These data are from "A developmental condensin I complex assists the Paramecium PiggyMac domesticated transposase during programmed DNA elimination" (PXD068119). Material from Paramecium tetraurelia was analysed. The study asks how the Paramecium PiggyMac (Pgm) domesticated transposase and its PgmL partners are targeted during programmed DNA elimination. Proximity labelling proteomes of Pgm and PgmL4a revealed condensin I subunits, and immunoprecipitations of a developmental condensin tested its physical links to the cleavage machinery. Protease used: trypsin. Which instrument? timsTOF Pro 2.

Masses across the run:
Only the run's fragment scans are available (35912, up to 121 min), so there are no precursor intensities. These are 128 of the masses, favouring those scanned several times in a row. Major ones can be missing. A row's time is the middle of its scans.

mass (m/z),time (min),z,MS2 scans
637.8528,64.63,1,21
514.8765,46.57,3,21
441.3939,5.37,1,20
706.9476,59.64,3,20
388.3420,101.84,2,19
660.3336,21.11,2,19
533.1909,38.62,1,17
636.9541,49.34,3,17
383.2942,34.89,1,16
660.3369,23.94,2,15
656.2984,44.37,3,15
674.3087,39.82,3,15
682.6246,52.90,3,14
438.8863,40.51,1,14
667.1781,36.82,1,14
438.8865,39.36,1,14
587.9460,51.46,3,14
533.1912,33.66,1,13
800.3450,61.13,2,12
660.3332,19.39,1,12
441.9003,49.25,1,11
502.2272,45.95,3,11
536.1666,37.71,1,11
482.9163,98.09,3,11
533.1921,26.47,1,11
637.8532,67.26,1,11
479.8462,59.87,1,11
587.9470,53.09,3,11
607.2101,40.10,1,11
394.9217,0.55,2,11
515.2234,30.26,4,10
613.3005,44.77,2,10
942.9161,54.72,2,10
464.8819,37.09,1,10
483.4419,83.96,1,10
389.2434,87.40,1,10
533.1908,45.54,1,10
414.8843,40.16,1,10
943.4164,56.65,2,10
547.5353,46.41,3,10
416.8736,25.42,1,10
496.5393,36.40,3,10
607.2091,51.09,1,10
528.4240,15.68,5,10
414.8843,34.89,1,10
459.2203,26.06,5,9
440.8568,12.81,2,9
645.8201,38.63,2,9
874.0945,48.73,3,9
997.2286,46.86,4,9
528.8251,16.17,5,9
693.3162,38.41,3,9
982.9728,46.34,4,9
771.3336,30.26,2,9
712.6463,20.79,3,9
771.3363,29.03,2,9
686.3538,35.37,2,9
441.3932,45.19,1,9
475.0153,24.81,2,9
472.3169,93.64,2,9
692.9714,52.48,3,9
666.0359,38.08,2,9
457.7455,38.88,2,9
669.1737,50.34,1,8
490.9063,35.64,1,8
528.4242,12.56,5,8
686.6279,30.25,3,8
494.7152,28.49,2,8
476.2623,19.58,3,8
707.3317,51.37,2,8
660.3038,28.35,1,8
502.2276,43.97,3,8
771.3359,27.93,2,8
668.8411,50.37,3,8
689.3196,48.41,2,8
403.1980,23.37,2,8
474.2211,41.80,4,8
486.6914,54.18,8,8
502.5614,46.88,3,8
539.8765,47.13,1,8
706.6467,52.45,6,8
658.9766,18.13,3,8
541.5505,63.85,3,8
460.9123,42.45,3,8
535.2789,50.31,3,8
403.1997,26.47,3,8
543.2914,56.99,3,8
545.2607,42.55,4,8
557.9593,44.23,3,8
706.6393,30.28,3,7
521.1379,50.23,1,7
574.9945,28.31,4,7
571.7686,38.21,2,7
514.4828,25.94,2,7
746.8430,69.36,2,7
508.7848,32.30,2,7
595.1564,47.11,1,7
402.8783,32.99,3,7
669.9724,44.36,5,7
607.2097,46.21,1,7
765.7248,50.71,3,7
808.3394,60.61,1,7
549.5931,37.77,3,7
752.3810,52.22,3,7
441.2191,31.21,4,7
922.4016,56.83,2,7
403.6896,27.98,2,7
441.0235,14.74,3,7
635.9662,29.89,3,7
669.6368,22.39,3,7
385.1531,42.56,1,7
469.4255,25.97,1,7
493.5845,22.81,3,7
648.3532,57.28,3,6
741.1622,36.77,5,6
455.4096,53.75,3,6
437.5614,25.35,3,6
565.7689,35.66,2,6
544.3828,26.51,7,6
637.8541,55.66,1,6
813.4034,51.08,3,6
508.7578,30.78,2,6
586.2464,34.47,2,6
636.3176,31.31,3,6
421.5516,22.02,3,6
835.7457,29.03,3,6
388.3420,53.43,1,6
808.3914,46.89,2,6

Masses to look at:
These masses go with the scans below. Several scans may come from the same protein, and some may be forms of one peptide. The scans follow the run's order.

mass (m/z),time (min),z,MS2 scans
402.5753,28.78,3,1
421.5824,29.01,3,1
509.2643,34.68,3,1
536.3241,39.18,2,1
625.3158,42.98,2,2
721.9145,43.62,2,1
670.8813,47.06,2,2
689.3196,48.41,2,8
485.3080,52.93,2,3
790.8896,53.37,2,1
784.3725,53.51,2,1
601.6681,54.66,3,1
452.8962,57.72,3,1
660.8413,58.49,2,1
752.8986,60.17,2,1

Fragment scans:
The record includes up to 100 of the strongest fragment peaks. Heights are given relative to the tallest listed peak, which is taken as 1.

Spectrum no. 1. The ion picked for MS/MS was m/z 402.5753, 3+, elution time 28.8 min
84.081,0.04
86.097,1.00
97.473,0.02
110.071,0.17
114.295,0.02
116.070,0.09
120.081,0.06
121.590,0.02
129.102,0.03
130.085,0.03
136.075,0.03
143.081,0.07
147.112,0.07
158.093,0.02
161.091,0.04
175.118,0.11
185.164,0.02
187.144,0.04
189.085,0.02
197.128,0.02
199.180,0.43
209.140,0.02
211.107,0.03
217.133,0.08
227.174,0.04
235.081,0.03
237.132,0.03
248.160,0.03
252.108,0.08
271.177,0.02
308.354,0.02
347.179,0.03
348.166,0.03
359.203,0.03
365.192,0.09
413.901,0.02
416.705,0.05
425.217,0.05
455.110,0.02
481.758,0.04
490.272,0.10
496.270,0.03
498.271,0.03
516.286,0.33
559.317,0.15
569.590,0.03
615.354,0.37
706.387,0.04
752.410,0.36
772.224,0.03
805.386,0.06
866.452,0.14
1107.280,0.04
Candidates, best first:
* LIINHVQVNR (very high)
Source protein: Large ribosomal subunit protein uL22 (GSPATT00011273001, A0CXX4)
Matched peaks: 175.12 -> y_1 | 516.29 -> y_4 | 615.35 -> y_5 | 752.41 -> y_6 | 866.45 -> y_7 | 490.27 -> y_8^2 | 227.17 -> b_2 | 158.09 -> y_1-NH3 | 498.27 -> y_4-H2O | 425.22 -> y_7-NH3^2 | 481.76 -> y_8-NH3^2 | 199.18 -> a_2 | 209.14 -> int HV-CO | 237.13 -> int HV | 252.11 -> int NH | 365.19 -> int INH | 86.10 -> imm(L/I) | 110.07 -> imm(H)

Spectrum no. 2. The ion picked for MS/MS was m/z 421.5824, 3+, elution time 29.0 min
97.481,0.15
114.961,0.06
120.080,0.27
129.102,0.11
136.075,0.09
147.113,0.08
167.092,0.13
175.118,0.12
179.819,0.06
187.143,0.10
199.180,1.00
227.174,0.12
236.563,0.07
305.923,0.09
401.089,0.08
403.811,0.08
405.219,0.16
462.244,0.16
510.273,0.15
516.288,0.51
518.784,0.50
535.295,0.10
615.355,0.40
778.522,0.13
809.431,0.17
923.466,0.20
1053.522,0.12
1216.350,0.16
Compared with scan 1, the neutral mass is about 57.02 Da heavier. The peaks in common include that scan's b_2, y_1, y_4 and y_5. Moved by the same mass, divided by the ion's charge: that scan's y_6 to 809.43, y_7 to 923.47, y_8^2 to 518.78.
Candidates, best first:
* LIINH(cam)VQVNR (high)
Source protein: Large ribosomal subunit protein uL22 (GSPATT00011273001, A0CXX4)
Matched peaks: 175.12 -> y_1 | 516.29 -> y_4 | 615.36 -> y_5 | 809.43 -> y_6 | 405.22 -> y_6^2 | 923.47 -> y_7 | 462.24 -> y_7^2 | 518.78 -> y_8^2 | 227.17 -> b_2 | 510.27 -> y_8-NH3^2 | 199.18 -> a_2 | 535.30 -> int IINH(cam)

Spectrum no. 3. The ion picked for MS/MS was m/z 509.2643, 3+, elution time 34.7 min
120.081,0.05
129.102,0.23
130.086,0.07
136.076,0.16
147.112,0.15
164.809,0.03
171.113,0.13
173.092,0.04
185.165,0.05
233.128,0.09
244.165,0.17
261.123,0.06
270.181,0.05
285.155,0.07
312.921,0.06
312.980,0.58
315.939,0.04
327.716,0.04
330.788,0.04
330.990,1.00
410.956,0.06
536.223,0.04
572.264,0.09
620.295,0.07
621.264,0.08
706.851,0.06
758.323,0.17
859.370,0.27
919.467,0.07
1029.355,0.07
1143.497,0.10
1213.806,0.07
Candidates, best first:
* IGVIGNLTHC(cam)DQAK (very high)
Source protein: Ribosomal protein (GSPATT00038894001, A0CRX7)
Matched peaks: 147.11 -> y_1 | 621.26 -> y_5 | 758.32 -> y_6 | 859.37 -> y_7 | 572.26 -> y_10^2 | 706.85 -> y_13^2 | 171.11 -> b_2 | 270.18 -> b_3 | 129.10 -> y_1-H2O | 130.09 -> y_1-NH3 | 620.30 -> y_11-NH3^2 | 285.16 -> int IGN

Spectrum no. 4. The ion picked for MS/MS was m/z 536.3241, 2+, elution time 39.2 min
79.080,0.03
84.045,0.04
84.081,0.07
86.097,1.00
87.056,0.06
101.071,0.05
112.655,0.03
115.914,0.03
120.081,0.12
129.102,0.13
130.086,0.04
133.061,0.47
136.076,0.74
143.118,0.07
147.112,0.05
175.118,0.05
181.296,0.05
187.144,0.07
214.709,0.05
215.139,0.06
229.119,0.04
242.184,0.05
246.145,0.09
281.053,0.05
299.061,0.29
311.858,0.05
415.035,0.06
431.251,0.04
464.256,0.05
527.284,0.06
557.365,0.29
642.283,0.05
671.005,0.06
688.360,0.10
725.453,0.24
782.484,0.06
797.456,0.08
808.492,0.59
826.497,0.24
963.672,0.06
Candidates, best first:
* KIILTEQIN (high)
Source protein: PAS domain-containing protein (GSPATT00034272001, A0C1X8)
Matched peaks: 133.06 -> y_1 | 246.15 -> y_2 | 242.18 -> b_2 | 826.50 -> b_7 | 229.12 -> y_2-NH3 | 808.49 -> b_7-H2O | 187.14 -> int LT-CO | 215.14 -> int LT | 84.05 -> imm(E-H2O) | 84.08 -> imm(K-NH3) | 86.10 -> imm(L/I) | 87.06 -> imm(N) | 101.07 -> imm(Q)

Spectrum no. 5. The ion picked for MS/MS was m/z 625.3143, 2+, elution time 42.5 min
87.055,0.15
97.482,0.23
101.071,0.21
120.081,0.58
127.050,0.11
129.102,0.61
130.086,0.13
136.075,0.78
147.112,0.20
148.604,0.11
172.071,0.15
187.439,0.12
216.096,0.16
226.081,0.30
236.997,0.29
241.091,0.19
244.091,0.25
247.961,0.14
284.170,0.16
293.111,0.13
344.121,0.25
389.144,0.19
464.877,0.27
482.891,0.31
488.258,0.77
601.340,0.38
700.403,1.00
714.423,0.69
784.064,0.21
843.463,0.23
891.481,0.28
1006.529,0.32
Candidates, best first:
* ENYELIGFHK (very high)
Source protein: 40S ribosomal protein S29, putative (GSPATT00000294001, Q6BFZ7)
Matched peaks: 147.11 -> y_1 | 284.17 -> y_2 | 488.26 -> y_4 | 601.34 -> y_5 | 714.42 -> y_6 | 843.46 -> y_7 | 1006.53 -> y_8 | 244.09 -> b_2 | 129.10 -> y_1-H2O | 130.09 -> y_1-NH3 | 226.08 -> b_2-H2O | 389.14 -> b_3-H2O | 216.10 -> a_2 | 293.11 -> int YE | 87.06 -> imm(N) | 120.08 -> imm(F) | 136.08 -> imm(Y)

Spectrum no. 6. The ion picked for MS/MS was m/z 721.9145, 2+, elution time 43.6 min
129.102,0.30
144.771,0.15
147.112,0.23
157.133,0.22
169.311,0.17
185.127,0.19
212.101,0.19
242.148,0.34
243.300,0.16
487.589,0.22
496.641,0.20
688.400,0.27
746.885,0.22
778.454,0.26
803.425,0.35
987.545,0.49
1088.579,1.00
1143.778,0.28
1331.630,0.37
Candidates, best first:
* ALGLTAIDQDGLKK (very high)
Source protein: Ribosomal protein (GSPATT00038894001, A0CRX7)
Matched peaks: 147.11 -> y_1 | 688.40 -> y_6 | 803.43 -> y_7 | 987.55 -> y_9 | 1088.58 -> y_10 | 185.13 -> b_2 | 242.15 -> b_3 | 129.10 -> y_1-H2O | 157.13 -> a_2

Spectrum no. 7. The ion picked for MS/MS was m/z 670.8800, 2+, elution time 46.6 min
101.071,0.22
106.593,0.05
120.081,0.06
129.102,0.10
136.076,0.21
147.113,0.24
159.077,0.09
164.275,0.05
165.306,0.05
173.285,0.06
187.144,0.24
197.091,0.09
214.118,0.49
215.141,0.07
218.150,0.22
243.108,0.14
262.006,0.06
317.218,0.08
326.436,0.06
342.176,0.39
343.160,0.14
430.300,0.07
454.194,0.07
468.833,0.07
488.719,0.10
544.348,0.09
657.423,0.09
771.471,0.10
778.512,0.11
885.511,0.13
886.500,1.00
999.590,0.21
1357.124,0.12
Candidates, best first:
* VNQILLNGNLDK (high)
Source protein: IBB domain-containing protein (GSPATT00007577001, A0CH70)
Matched peaks: 147.11 -> y_1 | 886.50 -> y_8 | 999.59 -> y_9 | 214.12 -> b_2 | 342.18 -> b_3 | 129.10 -> y_1-H2O | 197.09 -> b_2-NH3 | 243.11 -> int NQ | 343.16 -> int NLD | 101.07 -> imm(Q)

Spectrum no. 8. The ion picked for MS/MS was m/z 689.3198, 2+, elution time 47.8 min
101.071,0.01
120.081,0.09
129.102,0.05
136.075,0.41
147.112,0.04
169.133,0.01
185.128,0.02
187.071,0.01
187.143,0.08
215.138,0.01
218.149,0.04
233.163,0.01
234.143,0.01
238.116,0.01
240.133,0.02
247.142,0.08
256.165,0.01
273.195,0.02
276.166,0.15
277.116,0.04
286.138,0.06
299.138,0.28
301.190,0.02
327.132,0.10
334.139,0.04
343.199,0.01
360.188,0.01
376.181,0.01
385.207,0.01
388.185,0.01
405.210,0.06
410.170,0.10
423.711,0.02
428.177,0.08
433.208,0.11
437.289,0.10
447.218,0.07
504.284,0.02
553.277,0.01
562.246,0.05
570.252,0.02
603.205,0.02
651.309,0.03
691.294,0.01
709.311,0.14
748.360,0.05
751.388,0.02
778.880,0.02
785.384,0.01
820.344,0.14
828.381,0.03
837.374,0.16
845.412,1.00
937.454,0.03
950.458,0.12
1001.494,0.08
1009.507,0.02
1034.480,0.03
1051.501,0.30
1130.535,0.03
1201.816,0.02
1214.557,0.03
Candidates, best first:
* YYTIQFDNDAK (very high)
Source protein: a variant or close relative of Profilin (GSPATT00026934001, A0EH19)
Matched peaks: 147.11 -> y_1 | 218.15 -> y_2 | 447.22 -> y_4 | 562.25 -> y_5 | 709.31 -> y_6 | 837.37 -> y_7 | 950.46 -> y_8 | 1051.50 -> y_9 | 1214.56 -> y_10 | 327.13 -> b_2 | 428.18 -> b_3 | 129.10 -> y_1-H2O | 691.29 -> y_6-H2O | 820.34 -> y_7-NH3 | 1034.48 -> y_9-NH3 | 410.17 -> b_3-H2O | 651.31 -> b_5-H2O | 299.14 -> a_2 | 187.07 -> int DA | 187.14 -> int TI-CO | 215.14 -> int TI | 343.20 -> int TIQ | 101.07 -> imm(Q) | 120.08 -> imm(F) | 136.08 -> imm(Y)

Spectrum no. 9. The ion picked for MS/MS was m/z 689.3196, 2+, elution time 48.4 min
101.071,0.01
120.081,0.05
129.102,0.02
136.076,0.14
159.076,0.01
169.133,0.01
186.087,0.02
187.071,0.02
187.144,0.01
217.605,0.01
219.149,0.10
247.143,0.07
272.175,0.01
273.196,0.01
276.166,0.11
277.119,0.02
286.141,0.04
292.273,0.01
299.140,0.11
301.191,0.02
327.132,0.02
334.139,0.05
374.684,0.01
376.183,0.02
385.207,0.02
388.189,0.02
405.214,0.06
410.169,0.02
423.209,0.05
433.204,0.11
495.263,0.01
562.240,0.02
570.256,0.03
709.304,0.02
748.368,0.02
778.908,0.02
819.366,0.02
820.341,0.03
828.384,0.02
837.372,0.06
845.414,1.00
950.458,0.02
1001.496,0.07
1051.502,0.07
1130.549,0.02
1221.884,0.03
Same precursor as scan 8. The peaks in common include scan 8's b_2, y_5, y_6, y_7, y_8 and y_9.
Candidates, best first:
* YYTIQFDNDAK (moderate)
Source protein: a variant or close relative of Profilin (GSPATT00026934001, A0EH19), if the peptide is right
Matched peaks: 562.24 -> y_5 | 709.30 -> y_6 | 837.37 -> y_7 | 950.46 -> y_8 | 1051.50 -> y_9 | 327.13 -> b_2 | 129.10 -> y_1-H2O | 819.37 -> y_7-H2O | 820.34 -> y_7-NH3 | 410.17 -> b_3-H2O | 299.14 -> a_2 | 101.07 -> imm(Q) | 120.08 -> imm(F) | 136.08 -> imm(Y)

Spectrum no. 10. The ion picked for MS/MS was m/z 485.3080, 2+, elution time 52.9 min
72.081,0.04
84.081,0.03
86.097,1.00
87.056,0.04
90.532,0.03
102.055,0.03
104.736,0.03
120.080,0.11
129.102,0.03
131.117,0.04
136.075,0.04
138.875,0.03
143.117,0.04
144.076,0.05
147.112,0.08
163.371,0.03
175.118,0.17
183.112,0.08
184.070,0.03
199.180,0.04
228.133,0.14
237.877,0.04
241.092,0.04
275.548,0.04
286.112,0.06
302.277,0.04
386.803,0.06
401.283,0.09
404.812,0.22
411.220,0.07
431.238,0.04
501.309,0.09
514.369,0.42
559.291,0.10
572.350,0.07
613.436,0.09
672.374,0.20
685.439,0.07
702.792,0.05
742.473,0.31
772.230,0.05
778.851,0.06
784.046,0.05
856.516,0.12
Candidates, best first:
* LNEVILLR (high)
Source protein: Spindle assembly abnormal protein 6 N-terminal domain-containing protein (GSPATT00029540001, A0BK43)
Matched peaks: 175.12 -> y_1 | 401.28 -> y_3 | 514.37 -> y_4 | 613.44 -> y_5 | 742.47 -> y_6 | 856.52 -> y_7 | 228.13 -> b_2 | 72.08 -> imm(V) | 86.10 -> imm(L/I) | 87.06 -> imm(N) | 102.06 -> imm(E)

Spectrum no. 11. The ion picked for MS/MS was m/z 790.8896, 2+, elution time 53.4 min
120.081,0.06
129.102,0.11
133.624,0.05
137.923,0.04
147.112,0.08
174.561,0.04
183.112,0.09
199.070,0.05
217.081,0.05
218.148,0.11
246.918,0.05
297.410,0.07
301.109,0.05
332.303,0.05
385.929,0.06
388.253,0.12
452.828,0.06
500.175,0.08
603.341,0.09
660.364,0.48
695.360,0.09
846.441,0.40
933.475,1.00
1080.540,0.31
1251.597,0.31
Candidates, best first:
* LSEGNFSWGSQGIAK (very high)
Source protein: a variant or close relative of 40S ribosomal protein S8 (GSPATT00000925001, A0CK95)
Matched peaks: 147.11 -> y_1 | 218.15 -> y_2 | 388.25 -> y_4 | 603.34 -> y_6 | 660.36 -> y_7 | 846.44 -> y_8 | 933.48 -> y_9 | 1080.54 -> y_10 | 1251.60 -> y_12 | 129.10 -> y_1-H2O | 183.11 -> b_2-H2O | 199.07 -> int SE-H2O | 217.08 -> int SE | 120.08 -> imm(F)

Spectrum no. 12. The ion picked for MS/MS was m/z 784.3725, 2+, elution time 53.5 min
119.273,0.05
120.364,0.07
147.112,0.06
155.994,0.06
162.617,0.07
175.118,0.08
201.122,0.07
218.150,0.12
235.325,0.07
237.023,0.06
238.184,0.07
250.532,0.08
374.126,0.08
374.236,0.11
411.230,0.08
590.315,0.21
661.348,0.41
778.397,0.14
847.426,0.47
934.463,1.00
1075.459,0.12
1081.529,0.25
Candidates, best first:
* LSDGNFSWASEGVAK (very high)
Source protein: a variant or close relative of 40S ribosomal protein S8 (GSPATT00000925001, A0CK95)
Matched peaks: 147.11 -> y_1 | 218.15 -> y_2 | 374.24 -> y_4 | 590.32 -> y_6 | 661.35 -> y_7 | 847.43 -> y_8 | 934.46 -> y_9 | 1081.53 -> y_10 | 201.12 -> b_2

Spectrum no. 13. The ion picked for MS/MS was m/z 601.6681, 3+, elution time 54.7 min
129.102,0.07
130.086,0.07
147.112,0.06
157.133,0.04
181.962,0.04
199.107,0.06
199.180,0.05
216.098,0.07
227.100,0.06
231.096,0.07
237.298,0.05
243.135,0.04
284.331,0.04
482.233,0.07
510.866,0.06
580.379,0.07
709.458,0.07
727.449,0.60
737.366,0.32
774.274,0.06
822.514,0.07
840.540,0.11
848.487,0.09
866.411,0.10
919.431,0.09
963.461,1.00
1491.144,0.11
Candidates, best first:
* IGKFPIAIPETESVSSK (high)
Source protein: Ribosomal protein (GSPATT00038894001, A0CRX7)
Matched peaks: 147.11 -> y_1 | 737.37 -> y_7 | 866.41 -> y_8 | 963.46 -> y_9 | 482.23 -> y_9^2 | 727.45 -> b_7 | 840.54 -> b_8 | 129.10 -> y_1-H2O | 130.09 -> y_1-NH3 | 822.51 -> b_8-H2O | 199.11 -> int PE-CO | 227.10 -> int PE | 231.10 -> int ET

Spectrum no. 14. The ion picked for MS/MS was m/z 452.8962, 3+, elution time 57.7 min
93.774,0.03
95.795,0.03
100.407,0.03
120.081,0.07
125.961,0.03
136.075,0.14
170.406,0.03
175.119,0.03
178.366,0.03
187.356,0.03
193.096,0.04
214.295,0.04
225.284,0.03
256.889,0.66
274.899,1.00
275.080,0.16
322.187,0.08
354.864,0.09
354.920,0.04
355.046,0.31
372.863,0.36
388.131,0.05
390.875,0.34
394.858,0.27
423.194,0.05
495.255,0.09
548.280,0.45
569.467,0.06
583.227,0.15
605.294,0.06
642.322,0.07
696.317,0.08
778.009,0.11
Candidates, best first:
* DAHVC(cam)LIPEFR (very high)
Source protein: Phosphofructokinase domain-containing protein (GSPATT00038694001, A0CLV2)
Matched peaks: 175.12 -> y_1 | 322.19 -> y_2 | 548.28 -> y_4 | 390.88 -> y_9^3 | 423.19 -> b_4 | 583.23 -> b_5 | 696.32 -> b_6 | 120.08 -> imm(F)

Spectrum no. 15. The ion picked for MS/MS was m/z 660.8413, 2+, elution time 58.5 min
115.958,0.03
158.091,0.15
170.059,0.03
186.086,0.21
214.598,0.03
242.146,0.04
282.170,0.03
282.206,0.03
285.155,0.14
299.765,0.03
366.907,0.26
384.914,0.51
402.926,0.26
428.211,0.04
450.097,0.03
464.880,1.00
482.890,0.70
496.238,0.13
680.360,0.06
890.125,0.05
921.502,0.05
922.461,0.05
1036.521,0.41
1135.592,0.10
Candidates, best first:
* NAVDLQAIDFSK (high)
Source protein: Nop domain-containing protein (GSPATT00002155001, A0DG60)
Matched peaks: 496.24 -> y_4 | 680.36 -> y_6 | 921.50 -> y_8 | 1036.52 -> y_9 | 1135.59 -> y_10 | 186.09 -> b_2 | 285.16 -> b_3 | 922.46 -> b_9-H2O | 158.09 -> a_2 | 428.21 -> int DLQA

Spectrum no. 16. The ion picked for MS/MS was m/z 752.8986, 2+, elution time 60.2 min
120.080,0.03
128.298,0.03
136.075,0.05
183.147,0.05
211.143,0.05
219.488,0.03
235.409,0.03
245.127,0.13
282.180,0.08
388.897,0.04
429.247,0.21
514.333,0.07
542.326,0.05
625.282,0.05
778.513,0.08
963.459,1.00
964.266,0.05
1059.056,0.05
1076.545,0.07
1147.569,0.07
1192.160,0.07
Candidates, best first:
* FPIAIPETESVSSK (high)
Source protein: Ribosomal protein (GSPATT00038894001, A0CRX7)
Matched peaks: 963.46 -> y_9 | 1076.55 -> y_10 | 1147.57 -> y_11 | 245.13 -> b_2 | 429.25 -> b_4 | 542.33 -> b_5 | 514.33 -> a_5 | 183.15 -> int PI-CO | 211.14 -> int PI | 282.18 -> int PIA | 120.08 -> imm(F)

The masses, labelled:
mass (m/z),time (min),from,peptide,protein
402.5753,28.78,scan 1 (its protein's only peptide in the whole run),LIINHVQVNR,Large ribosomal subunit protein uL22 (A0CXX4) (rests on one peptide)
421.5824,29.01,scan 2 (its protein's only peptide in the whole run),LIINH(cam)VQVNR,Large ribosomal subunit protein uL22 (A0CXX4) (rests on one peptide)
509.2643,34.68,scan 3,IGVIGNLTHC(cam)DQAK,Ribosomal protein (A0CRX7)
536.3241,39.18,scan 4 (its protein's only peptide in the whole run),KIILTEQIN,PAS domain-containing protein (A0C1X8) (rests on one peptide)
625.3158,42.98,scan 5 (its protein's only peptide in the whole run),ENYELIGFHK,"40S ribosomal protein S29, putative (Q6BFZ7) (rests on one peptide)"
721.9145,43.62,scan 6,ALGLTAIDQDGLKK,Ribosomal protein (A0CRX7)
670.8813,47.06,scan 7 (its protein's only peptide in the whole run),VNQILLNGNLDK,IBB domain-containing protein (A0CH70) (rests on one peptide)
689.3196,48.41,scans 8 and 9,YYTIQFDNDAK,a variant or close relative of Profilin (A0EH19)
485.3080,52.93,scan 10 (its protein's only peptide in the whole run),LNEVILLR,Spindle assembly abnormal protein 6 N-terminal domain-containing protein (A0BK43) (rests on one peptide)
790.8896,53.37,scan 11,LSEGNFSWGSQGIAK,a variant or close relative of 40S ribosomal protein S8 (A0CK95)
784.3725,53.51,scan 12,LSDGNFSWASEGVAK,a variant or close relative of 40S ribosomal protein S8 (A0CK95)
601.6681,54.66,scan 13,IGKFPIAIPETESVSSK,Ribosomal protein (A0CRX7)
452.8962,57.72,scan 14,DAHVC(cam)LIPEFR,Phosphofructokinase domain-containing protein (A0CLV2)
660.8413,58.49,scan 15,NAVDLQAIDFSK,Nop domain-containing protein (A0DG60)
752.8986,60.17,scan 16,FPIAIPETESVSSK,Ribosomal protein (A0CRX7)

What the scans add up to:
- Scans 3, 6, 13 and 16: 4 peptides of Ribosomal protein (GSPATT00038894001, A0CRX7). These scans cover residues 86-113 and 152-168 of its 239 residues.
- Scans 11 and 12: 2 peptides of 40S ribosomal protein S8 (GSPATT00000925001, A0CK95) or of its close relatives.